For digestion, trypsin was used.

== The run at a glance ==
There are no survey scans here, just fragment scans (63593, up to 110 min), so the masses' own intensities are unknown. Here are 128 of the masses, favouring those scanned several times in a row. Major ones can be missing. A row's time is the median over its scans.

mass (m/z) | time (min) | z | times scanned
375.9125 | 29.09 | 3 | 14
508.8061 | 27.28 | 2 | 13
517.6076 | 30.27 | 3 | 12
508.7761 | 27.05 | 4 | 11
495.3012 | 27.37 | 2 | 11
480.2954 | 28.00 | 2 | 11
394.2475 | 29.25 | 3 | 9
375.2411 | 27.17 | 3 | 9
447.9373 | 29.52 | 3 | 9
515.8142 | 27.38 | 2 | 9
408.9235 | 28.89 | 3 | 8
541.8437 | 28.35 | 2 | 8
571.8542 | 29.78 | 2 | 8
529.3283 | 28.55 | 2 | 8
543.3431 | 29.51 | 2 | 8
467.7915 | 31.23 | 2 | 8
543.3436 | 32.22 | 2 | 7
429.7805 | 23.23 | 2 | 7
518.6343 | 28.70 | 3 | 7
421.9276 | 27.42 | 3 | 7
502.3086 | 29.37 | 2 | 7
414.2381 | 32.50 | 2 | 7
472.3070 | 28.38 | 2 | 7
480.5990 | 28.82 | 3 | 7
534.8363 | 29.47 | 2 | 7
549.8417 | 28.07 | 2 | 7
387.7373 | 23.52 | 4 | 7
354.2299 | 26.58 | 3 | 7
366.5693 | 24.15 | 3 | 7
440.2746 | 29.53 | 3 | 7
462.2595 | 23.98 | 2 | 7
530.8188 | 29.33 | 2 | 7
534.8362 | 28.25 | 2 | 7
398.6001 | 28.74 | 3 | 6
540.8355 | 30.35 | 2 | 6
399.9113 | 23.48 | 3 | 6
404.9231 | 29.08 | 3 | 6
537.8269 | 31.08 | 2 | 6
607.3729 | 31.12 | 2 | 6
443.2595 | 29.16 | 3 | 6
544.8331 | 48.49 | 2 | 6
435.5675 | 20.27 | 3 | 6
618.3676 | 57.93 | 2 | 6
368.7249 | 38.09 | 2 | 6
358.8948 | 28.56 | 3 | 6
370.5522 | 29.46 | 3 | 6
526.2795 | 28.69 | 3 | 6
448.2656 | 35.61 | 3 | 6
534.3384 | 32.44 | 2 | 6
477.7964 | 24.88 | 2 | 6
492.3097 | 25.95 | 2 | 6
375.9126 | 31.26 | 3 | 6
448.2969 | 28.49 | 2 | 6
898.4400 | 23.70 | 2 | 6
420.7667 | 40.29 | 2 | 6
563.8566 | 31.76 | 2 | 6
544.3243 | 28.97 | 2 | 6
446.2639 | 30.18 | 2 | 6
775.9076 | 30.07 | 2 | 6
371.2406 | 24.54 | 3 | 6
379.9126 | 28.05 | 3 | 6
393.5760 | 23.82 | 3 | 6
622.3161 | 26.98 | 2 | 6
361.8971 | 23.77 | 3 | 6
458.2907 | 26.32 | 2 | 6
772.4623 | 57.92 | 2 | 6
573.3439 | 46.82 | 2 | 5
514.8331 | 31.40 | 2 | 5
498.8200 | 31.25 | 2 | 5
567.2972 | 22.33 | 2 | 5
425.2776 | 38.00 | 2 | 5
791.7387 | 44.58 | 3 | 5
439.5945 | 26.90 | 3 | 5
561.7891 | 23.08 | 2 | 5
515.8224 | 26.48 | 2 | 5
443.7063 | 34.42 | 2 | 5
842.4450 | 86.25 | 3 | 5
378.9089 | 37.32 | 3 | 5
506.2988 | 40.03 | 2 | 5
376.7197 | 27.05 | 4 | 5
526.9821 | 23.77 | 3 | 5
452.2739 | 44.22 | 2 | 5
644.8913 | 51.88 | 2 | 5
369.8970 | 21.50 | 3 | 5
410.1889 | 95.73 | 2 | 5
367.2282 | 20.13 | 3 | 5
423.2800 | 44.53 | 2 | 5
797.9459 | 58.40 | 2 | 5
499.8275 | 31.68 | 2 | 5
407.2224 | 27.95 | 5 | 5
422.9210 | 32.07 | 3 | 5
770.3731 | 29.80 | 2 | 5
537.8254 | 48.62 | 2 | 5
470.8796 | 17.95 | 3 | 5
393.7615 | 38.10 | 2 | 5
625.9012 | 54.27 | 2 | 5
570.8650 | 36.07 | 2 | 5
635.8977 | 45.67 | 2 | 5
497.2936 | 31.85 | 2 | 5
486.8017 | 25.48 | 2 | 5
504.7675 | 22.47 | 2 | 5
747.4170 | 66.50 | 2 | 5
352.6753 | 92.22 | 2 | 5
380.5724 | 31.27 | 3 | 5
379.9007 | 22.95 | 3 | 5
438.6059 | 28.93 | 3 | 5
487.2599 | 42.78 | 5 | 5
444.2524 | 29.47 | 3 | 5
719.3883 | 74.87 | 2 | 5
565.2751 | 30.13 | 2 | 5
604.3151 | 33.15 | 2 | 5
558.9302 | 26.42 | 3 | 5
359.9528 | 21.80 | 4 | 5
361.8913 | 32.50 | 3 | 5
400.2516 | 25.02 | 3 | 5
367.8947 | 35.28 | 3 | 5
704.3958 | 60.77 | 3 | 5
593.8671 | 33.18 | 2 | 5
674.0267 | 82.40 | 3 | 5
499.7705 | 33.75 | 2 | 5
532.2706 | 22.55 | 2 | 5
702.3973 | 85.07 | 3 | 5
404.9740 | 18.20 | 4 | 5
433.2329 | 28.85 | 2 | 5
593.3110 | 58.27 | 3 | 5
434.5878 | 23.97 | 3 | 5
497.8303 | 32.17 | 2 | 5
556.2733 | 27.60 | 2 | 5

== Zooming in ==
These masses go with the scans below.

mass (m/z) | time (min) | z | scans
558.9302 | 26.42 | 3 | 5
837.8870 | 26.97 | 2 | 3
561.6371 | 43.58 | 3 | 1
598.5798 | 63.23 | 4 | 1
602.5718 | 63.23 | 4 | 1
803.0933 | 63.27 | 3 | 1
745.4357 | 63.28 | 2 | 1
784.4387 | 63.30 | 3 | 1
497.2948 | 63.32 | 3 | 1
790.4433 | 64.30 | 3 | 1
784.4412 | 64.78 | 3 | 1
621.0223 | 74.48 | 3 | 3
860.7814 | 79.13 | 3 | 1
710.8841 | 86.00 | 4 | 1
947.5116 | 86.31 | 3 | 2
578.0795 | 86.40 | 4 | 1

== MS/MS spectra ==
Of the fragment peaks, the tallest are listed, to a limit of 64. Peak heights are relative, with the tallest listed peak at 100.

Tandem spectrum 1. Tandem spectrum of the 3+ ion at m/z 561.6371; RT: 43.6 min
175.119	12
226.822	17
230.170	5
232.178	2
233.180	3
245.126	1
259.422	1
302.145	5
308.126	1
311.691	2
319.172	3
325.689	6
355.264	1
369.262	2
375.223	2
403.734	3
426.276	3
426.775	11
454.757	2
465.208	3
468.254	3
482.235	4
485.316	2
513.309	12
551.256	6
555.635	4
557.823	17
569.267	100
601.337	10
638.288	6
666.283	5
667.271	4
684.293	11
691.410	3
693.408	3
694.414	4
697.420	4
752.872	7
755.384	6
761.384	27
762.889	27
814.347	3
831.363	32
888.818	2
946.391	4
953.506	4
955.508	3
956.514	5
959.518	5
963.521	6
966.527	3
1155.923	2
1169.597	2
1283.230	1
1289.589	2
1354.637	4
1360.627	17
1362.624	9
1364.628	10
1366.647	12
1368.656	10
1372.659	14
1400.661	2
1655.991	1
Top hit: (+304.21)-K(+304.21)DFN(+0.98)SYGSR
Match confidence: firm
Annotated peaks: y1 = 175.12; y3 = 319.17; y4 = 482.24; y5 = 569.27; y6 = 684.29; y7 = 831.36; y8 = 946.39; b1(2+) = 369.26; b2(2+) = 426.78; b4(2+) = 557.82; b5(2+) = 601.34; y2-NH3 = 245.13; y3-NH3 = 302.15; y4-NH3 = 465.21; y5-H2O = 551.26; y6-H2O = 666.28; y6-NH3 = 667.27; precursor-H2O(3+) = 555.64; internal SYG = 308.13

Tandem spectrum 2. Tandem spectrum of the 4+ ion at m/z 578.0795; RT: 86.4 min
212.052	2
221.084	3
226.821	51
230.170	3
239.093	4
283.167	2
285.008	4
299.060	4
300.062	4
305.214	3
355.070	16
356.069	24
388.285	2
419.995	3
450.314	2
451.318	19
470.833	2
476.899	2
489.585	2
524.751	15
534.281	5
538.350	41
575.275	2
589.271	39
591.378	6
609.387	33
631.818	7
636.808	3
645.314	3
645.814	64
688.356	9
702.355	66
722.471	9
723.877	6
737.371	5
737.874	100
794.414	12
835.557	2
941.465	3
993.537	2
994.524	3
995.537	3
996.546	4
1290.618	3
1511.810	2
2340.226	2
Top hit: (+304.21)-NDGRDADELLAILASK(+304.21)
Match confidence: firm
Annotated peaks: y1 = 451.32; y2 = 538.35; y3 = 609.39; y4 = 722.47; y5 = 835.56; b2 = 534.28; b7(2+) = 524.75; b8(2+) = 589.27; b9 = 1290.62; b9(2+) = 645.81; b10(2+) = 702.36; b11(2+) = 737.87; b12(2+) = 794.41; y3-H2O = 591.38; b9-H2O(2+) = 636.81; tag ion = 305.21

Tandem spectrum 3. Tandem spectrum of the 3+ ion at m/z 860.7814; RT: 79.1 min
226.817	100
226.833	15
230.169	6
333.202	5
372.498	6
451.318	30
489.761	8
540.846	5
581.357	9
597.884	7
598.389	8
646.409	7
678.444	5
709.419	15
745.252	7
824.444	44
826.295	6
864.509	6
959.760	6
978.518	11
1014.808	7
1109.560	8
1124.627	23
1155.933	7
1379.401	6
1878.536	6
Top hit: (+304.21)-YLQDPGMM(+15.99)SIPYADNLK(+304.21)
Match confidence: good
Competing matches: (+304.21)-YLQDPGM(+15.99)MSIPYADNLK(+304.21) (speculative)
The doubt is over which residue is modified.
Annotated peaks (best match): y1 = 451.32; y3 = 678.44; y5 = 864.51; y7 = 1124.63; b2 = 581.36; b3 = 709.42; b4 = 824.44; b6 = 978.52; b7 = 1109.56

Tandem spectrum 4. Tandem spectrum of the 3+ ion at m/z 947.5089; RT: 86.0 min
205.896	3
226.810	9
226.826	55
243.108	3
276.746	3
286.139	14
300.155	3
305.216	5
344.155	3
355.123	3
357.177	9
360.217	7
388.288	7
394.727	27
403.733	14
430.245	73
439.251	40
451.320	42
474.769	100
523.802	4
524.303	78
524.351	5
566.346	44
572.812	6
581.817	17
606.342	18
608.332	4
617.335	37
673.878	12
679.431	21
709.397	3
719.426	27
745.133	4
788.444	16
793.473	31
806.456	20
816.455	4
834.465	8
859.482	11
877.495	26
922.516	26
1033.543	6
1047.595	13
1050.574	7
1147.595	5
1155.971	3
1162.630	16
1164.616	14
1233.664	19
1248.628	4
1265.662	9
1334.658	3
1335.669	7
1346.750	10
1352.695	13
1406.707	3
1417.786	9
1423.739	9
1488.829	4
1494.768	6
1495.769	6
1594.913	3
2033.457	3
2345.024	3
Top hit: (+304.21)-TAELSAAVDALAASTNQENLDK(+304.21)
Match confidence: firm
Annotated peaks: y1 = 451.32; y2 = 566.35; y3 = 679.43; y4 = 793.47; y5 = 922.52; y6 = 1050.57; y7 = 1164.62; y8 = 1265.66; y9 = 1352.70; y10 = 1423.74; y11 = 1494.77; b3 = 606.34; b4 = 719.43; b5 = 806.46; b6 = 877.50; b8 = 1047.60; b9 = 1162.63; b10 = 1233.66; b11 = 1346.75; b12 = 1417.79; b13 = 1488.83; y6-NH3 = 1033.54; y7-NH3 = 1147.60; y8-NH3 = 1248.63; y9-NH3 = 1335.67; y10-NH3 = 1406.71; b5-H2O = 788.44; b6-H2O = 859.48; internal NQ = 243.11; internal AVD = 286.14; internal DAL = 300.16; internal TNQ = 344.16; internal ENL = 357.18; tag ion = 305.22; y11 M+1 = 1495.77

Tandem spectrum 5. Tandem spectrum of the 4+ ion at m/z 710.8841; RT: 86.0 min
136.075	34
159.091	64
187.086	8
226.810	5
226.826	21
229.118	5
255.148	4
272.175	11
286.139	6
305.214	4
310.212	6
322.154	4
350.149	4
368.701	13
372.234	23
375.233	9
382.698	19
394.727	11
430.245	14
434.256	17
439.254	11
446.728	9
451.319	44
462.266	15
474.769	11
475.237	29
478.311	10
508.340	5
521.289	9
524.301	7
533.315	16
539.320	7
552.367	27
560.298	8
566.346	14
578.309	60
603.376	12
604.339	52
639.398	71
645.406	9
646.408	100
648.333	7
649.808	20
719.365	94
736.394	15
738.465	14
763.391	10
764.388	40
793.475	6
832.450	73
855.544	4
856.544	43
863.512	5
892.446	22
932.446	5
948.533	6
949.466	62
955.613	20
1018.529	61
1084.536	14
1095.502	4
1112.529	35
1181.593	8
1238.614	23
The same neutral mass as scan 4, in a different charge state and at about the same time. The peaks in common include that scan's y1, y2 and y4.
Top hit: (+304.21)-TAELSAAVDALAASTNQENLDK(+304.21)
Match confidence: tentative
Annotated peaks: y1 = 451.32; y2 = 566.35; y4 = 793.48; b7 = 948.53; tag ion = 305.21
Apparently also in the isolation window: (+304.21)-ESGWQGYWIDAASSLR (3+), giving y3 = 375.23; y4 = 462.27; b2 = 521.29; b3 = 578.31; y6 = 604.34; y7 = 719.37; b4 = 764.39; y8 = 832.45; b5 = 892.45; b6 = 949.47; y9 = 1018.53; b7 = 1112.53; y10 = 1181.59; y11 = 1238.61

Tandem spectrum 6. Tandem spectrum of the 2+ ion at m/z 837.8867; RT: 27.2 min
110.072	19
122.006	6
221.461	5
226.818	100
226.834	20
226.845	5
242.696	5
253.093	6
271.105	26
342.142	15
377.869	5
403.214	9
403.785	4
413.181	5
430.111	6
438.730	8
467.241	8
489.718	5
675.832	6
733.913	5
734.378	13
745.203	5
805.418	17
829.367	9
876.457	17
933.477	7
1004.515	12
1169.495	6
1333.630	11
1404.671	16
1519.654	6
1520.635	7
Top hit: (+304.21)-GGSNNAAGAEEAAHD
Match confidence: firm
Annotated peaks: y2 = 271.11; y3 = 342.14; y4 = 413.18; y12 = 1169.50; b5 = 734.38; b6 = 805.42; b7 = 876.46; b8 = 933.48; b9 = 1004.52; b12 = 1333.63; b13 = 1404.67; y2-H2O = 253.09; precursor-NH3(2+) = 829.37; immonium H = 110.07

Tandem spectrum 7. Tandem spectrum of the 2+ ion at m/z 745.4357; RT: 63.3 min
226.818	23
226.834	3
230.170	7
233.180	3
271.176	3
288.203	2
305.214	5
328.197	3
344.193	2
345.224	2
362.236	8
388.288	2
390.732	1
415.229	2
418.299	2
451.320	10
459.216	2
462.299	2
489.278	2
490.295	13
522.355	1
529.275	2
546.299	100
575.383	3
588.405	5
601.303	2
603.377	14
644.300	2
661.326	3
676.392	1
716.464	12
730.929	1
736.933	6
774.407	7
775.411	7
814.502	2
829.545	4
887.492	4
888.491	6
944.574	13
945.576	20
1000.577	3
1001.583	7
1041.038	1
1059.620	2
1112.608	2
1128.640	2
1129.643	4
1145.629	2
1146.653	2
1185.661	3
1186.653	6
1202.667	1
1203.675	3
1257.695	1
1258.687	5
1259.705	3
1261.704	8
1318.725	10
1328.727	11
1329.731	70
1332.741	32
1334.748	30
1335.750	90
Top hit: (+304.21)-GQLILDGGSGIR
Match confidence: firm
Annotated peaks: y2 = 288.20; y3 = 345.22; y5 = 489.28; y6 = 546.30; y7 = 661.33; y8 = 774.41; y9 = 887.49; y10 = 1000.58; y11 = 1128.64; b1 = 362.24; b2 = 490.30; b3 = 603.38; b4 = 716.46; b5 = 829.55; b6 = 944.57; b10 = 1202.67; y2-NH3 = 271.18; y3-NH3 = 328.20; y4-NH3 = 415.23; y6-NH3 = 529.28; y7-NH3 = 644.30; a2 = 462.30; a3 = 575.38; tag ion = 305.21; y8 M+1 = 775.41

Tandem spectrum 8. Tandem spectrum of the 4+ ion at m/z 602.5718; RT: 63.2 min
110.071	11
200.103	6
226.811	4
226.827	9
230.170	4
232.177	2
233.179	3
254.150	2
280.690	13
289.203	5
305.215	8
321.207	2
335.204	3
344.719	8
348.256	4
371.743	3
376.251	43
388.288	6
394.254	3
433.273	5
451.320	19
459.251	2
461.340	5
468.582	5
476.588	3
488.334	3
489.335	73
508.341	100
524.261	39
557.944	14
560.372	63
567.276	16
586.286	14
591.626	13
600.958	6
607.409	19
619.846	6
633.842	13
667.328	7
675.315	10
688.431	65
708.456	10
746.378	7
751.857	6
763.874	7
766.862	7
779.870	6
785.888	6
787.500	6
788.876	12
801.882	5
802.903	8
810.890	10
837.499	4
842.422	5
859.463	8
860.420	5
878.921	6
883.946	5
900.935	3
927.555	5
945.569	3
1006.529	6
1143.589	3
Top hit: (+304.21)-AIAQVGTISANSDETVGK(+304.21) and a calcium ion in place of two protons (+37.947 Da), position not fixed by the fragments
Match confidence: good
Annotated peaks: y1 = 451.32; y2 = 508.34; y3 = 607.41; y4 = 708.46; y5 = 837.50; y10(2+) = 675.32; y13(2+) = 810.89; y14(2+) = 860.42; b1 = 376.25; b2 = 489.34; b3 = 560.37; b4 = 688.43; b5 = 787.50; b7 = 945.57; y13-H2O(2+) = 801.88; b7-H2O = 927.56; a1 = 348.26; a2 = 461.34; internal AQ = 200.10; tag ion = 305.22

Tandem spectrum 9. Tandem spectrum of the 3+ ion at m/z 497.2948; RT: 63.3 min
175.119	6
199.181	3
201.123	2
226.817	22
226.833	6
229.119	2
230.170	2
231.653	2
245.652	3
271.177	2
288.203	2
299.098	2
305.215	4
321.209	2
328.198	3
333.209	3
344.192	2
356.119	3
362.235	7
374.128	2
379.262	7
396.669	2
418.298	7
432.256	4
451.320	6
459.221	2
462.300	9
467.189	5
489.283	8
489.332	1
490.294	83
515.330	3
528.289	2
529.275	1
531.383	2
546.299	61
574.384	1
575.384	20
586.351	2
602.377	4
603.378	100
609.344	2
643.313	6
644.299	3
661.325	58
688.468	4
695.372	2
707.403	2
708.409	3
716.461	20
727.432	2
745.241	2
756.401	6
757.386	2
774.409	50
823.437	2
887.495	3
The same neutral mass as scan 7, in a different charge state and at about the same time. Shared peaks include that scan's b2, b3, b4, y2, y6, y7, y8 and y9.
Top hit: (+304.21)-GQLILDGGSGIR
Match confidence: firm
Annotated peaks: y1 = 175.12; y2 = 288.20; y4 = 432.26; y6 = 546.30; y7 = 661.33; y8 = 774.41; y9 = 887.50; b1 = 362.24; b2 = 490.29; b3 = 603.38; b4 = 716.46; y2-NH3 = 271.18; y3-NH3 = 328.20; y6-H2O = 528.29; y6-NH3 = 529.28; y7-H2O = 643.31; y7-NH3 = 644.30; y8-H2O = 756.40; y8-NH3 = 757.39; b3-NH3 = 586.35; a2 = 462.30; a3 = 575.38; a4 = 688.47; internal LD-CO = 201.12; internal LD = 229.12; tag ion = 305.22

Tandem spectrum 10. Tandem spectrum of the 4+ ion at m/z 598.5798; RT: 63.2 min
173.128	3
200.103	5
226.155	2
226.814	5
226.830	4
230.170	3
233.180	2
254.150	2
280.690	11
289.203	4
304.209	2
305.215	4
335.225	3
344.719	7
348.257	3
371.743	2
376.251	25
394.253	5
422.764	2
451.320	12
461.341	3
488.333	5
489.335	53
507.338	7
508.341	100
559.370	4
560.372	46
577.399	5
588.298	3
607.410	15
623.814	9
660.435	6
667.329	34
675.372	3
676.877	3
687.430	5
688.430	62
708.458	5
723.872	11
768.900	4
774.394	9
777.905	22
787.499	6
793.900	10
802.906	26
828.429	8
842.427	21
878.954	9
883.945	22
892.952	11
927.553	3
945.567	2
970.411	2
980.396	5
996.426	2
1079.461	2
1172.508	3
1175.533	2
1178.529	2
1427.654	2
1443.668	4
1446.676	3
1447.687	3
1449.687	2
Compared with scan 8, the neutral mass is about 15.97 Da lighter. The peaks in common include scan 8's b3, b4, b5, b7, y1, y2, y3 and y4. Moved by the same mass, divided by the ion's charge: that scan's y10(2+) to 667.33, y13(2+) to 802.91.
Top hit: (+304.21)-AIAQVGTISANSDETVGK(+304.21), carrying a sodium ion in place of a proton (+21.982 Da) at an undetermined site
Match confidence: good
Annotated peaks: y1 = 451.32; y2 = 508.34; y3 = 607.41; y3(2+) = 304.21; y4 = 708.46; y8(2+) = 588.30; y9(2+) = 623.81; y10(2+) = 667.33; y11(2+) = 723.87; y12(2+) = 774.39; y13(2+) = 802.91; b1 = 376.25; b2 = 489.34; b3 = 560.37; b4 = 688.43; b5 = 787.50; b7 = 945.57; y13-H2O(2+) = 793.90; b7-H2O = 927.55; a1 = 348.26; a2 = 461.34; a4 = 660.44; internal AQ = 200.10; tag ion = 305.22

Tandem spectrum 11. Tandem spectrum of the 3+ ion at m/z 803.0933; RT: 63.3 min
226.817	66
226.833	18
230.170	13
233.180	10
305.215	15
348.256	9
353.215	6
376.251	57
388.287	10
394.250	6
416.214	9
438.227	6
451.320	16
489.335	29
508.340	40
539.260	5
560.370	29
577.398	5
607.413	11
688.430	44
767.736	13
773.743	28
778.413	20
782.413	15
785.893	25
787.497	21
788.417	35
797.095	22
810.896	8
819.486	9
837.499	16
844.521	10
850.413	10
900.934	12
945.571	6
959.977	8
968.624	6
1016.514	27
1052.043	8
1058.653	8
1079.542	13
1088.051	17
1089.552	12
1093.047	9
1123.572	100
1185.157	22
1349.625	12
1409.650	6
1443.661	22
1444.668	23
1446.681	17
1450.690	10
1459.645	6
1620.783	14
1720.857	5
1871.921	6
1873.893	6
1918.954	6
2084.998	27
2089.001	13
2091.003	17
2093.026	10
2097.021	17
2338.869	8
The same neutral mass as scan 8, in a different charge state and at about the same time. The peaks in common include that scan's b4, b5, b7, y1, y2, y3, y5 and y13(2+).
Top hit: (+304.21)-AIAQVGTISANSDETVGK(+304.21) with a calcium ion in place of two protons (+37.947 Da) (unlocalised)
Match confidence: good
Annotated peaks: y1 = 451.32; y2 = 508.34; y3 = 607.41; y5 = 837.50; y7(2+) = 539.26; y10 = 1349.63; y13 = 1620.78; y13(2+) = 810.90; y16 = 1918.95; y16(2+) = 959.98; y17(2+) = 1016.51; b1 = 376.25; b2 = 489.34; b3 = 560.37; b4 = 688.43; b5 = 787.50; b6 = 844.52; b7 = 945.57; b8 = 1058.65; y5-H2O = 819.49; y11-H2O = 1444.67; a1 = 348.26; precursor-H2O(3+) = 797.10; tag ion = 305.22

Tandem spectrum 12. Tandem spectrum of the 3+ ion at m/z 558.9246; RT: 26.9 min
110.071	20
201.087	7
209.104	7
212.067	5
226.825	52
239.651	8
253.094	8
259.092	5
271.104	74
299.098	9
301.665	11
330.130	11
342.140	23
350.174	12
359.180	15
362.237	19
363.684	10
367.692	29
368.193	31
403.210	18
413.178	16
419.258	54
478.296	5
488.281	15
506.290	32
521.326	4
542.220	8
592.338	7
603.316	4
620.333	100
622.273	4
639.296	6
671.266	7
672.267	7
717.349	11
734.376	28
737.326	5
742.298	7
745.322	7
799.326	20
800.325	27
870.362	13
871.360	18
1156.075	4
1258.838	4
Same neutral mass as scan 6, at another charge and at about the same time. The peaks in common include that scan's b5, y2, y3 and y4.
Top hit: (+304.21)-GGSNNAAGAEEAAHD
Match confidence: firm
Annotated peaks: y2 = 271.10; y3 = 342.14; y4 = 413.18; y5 = 542.22; y6 = 671.27; y7 = 742.30; y8 = 799.33; y9 = 870.36; b1 = 362.24; b2 = 419.26; b3 = 506.29; b4 = 620.33; b5 = 734.38; y2-H2O = 253.09; b3-H2O = 488.28; b4-NH3 = 603.32; b5-NH3 = 717.35; a3 = 478.30; a4 = 592.34; internal AE = 201.09; internal AH = 209.10; internal EE = 259.09; internal AEE = 330.13; immonium H = 110.07

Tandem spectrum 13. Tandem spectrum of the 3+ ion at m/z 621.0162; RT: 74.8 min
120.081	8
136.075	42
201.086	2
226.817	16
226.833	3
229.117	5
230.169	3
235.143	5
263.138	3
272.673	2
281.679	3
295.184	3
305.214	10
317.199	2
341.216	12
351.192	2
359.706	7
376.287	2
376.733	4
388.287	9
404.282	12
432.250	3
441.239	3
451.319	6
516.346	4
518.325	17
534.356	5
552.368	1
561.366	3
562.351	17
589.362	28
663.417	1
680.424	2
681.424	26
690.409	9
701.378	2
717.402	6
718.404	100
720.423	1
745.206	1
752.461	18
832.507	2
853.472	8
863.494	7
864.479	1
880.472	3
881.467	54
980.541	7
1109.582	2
Top hit: (+304.21)-VNAEYVEAFT(-18.01)K(+304.21)
Match confidence: good
Annotated peaks: y1 = 451.32; y2 = 534.36; y3 = 681.42; y3(2+) = 341.22; y4 = 752.46; y4(2+) = 376.73; b1 = 404.28; b2 = 518.33; b3 = 589.36; b4 = 718.40; b5 = 881.47; b6 = 980.54; b7 = 1109.58; y2-H2O = 516.35; y3-H2O = 663.42; y5-H2O = 863.49; y5-NH3 = 864.48; y5-H2O(2+) = 432.25; b4-NH3 = 701.38; a1 = 376.29; a3 = 561.37; a4 = 690.41; a5 = 853.47; internal AE = 201.09; internal VE = 229.12; internal YV-CO = 235.14; internal YV = 263.14; immonium F = 120.08; immonium Y = 136.08; tag ion = 305.21

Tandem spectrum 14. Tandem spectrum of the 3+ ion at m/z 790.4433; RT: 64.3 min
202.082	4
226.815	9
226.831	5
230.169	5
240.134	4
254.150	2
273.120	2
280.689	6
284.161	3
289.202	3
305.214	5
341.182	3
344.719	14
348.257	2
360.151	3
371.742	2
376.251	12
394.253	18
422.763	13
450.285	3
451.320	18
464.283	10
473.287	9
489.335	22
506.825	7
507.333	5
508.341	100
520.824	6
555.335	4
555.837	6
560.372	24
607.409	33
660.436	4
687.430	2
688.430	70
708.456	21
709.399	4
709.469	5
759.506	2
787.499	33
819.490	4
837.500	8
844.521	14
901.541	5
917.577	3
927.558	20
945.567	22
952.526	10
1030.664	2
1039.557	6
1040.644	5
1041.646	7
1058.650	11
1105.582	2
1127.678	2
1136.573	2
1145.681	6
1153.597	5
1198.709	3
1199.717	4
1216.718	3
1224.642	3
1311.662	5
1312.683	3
Relative to scan 10, the neutral mass is about 21.98 Da lighter. The peaks in common include scan 10's b3, b4, b5, b7, y1, y2, y3 and y4.
Top hit: (+304.21)-AIAQVGTISANSDETVGK(+304.21)
Match confidence: firm
Annotated peaks: y1 = 451.32; y2 = 508.34; y3 = 607.41; y4 = 708.46; y5 = 837.50; y6 = 952.53; y7 = 1039.56; y8 = 1153.60; y9 = 1224.64; y10 = 1311.66; b1 = 376.25; b2 = 489.34; b3 = 560.37; b4 = 688.43; b5 = 787.50; b6 = 844.52; b7 = 945.57; b8 = 1058.65; b9 = 1145.68; b10 = 1216.72; y5-H2O = 819.49; y8-NH3 = 1136.57; b7-H2O = 927.56; b8-H2O = 1040.64; b9-H2O = 1127.68; b10-H2O = 1198.71; a1 = 348.26; a4 = 660.44; a5 = 759.51; a7 = 917.58; internal NS = 202.08; internal SAN = 273.12; internal SANS = 360.15; tag ion = 305.21; b10-H2O M+1 = 1199.72

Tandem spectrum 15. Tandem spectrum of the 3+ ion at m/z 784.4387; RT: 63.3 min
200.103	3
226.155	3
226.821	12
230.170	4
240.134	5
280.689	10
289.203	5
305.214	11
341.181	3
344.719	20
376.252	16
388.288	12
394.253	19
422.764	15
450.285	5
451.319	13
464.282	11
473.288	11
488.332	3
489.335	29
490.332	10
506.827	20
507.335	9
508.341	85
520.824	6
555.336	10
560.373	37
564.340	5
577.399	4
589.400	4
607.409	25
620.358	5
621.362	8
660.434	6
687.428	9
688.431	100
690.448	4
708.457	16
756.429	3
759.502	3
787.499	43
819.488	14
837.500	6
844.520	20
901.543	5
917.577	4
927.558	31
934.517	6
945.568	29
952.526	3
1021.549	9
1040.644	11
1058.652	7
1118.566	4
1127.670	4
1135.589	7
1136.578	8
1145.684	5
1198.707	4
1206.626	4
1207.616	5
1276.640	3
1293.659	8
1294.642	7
Top hit: (+304.21)-AIAQVGTISANS(-18.01)DETVGK(+304.21)
Match confidence: tentative
Competing matches: (+304.21)-AIAQVGTISANSD(-18.01)ETVGK(+304.21) (speculative)
The doubt is over which residue is modified.
Annotated peaks (best match): y1 = 451.32; y2 = 508.34; y3 = 607.41; y4 = 708.46; y5 = 837.50; y6 = 952.53; y7 = 1021.55; y8 = 1135.59; y9 = 1206.63; y10 = 1293.66; b1 = 376.25; b2 = 489.34; b3 = 560.37; b4 = 688.43; b5 = 787.50; b6 = 844.52; b7 = 945.57; b8 = 1058.65; b9 = 1145.68; y2-H2O = 490.33; y3-H2O = 589.40; y4-H2O = 690.45; y5-H2O = 819.49; y6-H2O = 934.52; y8-NH3 = 1118.57; y10-NH3 = 1276.64; b7-H2O = 927.56; b8-H2O = 1040.64; b9-H2O = 1127.67; b10-H2O = 1198.71; a4 = 660.43; a5 = 759.50; a7 = 917.58; internal AQ = 200.10; tag ion = 305.21

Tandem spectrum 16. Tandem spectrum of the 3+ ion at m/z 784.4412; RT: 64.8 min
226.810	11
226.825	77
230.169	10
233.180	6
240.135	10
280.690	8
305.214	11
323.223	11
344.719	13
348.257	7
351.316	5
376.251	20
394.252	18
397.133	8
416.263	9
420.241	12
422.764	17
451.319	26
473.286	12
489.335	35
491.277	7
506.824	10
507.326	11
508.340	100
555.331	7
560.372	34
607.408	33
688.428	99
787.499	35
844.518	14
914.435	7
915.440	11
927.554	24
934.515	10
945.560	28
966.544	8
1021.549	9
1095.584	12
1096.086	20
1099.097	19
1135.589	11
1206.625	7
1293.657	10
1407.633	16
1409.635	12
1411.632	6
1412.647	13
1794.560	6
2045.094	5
Top hit: (+304.21)-AIAQVGTISANSDET(-18.01)VGK(+304.21)
Match confidence: speculative
Competing matches: (+304.21)-AIAQVGTISANSD(-18.01)ETVGK(+304.21) (speculative); (+304.21)-AIAQVGTISANSDE(-18.01)TVGK(+304.21) (speculative)
The doubt is over which residue is modified.
Annotated peaks (best match): y1 = 451.32; y2 = 508.34; y3 = 607.41; y6 = 934.52; y7 = 1021.55; y8 = 1135.59; y9 = 1206.63; y10 = 1293.66; b1 = 376.25; b2 = 489.34; b3 = 560.37; b4 = 688.43; b5 = 787.50; b6 = 844.52; b7 = 945.56; b7-H2O = 927.55; a1 = 348.26; internal T(-18.01)VG = 240.14; tag ion = 305.21

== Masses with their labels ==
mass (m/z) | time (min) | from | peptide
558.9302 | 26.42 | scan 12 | (+304.21)-GGSNNAAGAEEAAHD
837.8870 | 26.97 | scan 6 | (+304.21)-GGSNNAAGAEEAAHD
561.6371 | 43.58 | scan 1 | (+304.21)-K(+304.21)DFN(+0.98)SYGSR
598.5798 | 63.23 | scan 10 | (+304.21)-AIAQVGTISANSDETVGK(+304.21) plus a sodium ion in place of a proton (+21.982 Da), site not determined
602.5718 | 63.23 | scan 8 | (+304.21)-AIAQVGTISANSDETVGK(+304.21) plus a calcium ion in place of two protons (+37.947 Da), site not determined
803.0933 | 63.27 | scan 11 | (+304.21)-AIAQVGTISANSDETVGK(+304.21), carrying a calcium ion in place of two protons (+37.947 Da) at an undetermined site
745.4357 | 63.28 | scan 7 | (+304.21)-GQLILDGGSGIR
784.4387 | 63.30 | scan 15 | (+304.21)-AIAQVGTISANS(-18.01)DETVGK(+304.21) (site uncertain)
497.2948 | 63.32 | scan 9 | (+304.21)-GQLILDGGSGIR
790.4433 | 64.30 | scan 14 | (+304.21)-AIAQVGTISANSDETVGK(+304.21)
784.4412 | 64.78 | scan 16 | (+304.21)-AIAQVGTISANSDET(-18.01)VGK(+304.21) (site uncertain)
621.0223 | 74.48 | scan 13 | (+304.21)-VNAEYVEAFT(-18.01)K(+304.21)
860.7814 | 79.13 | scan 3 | (+304.21)-YLQDPGMM(+15.99)SIPYADNLK(+304.21) (site uncertain)
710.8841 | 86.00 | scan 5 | (+304.21)-TAELSAAVDALAASTNQENLDK(+304.21) (uncertain)
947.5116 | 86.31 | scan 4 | (+304.21)-TAELSAAVDALAASTNQENLDK(+304.21)
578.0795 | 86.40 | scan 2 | (+304.21)-NDGRDADELLAILASK(+304.21)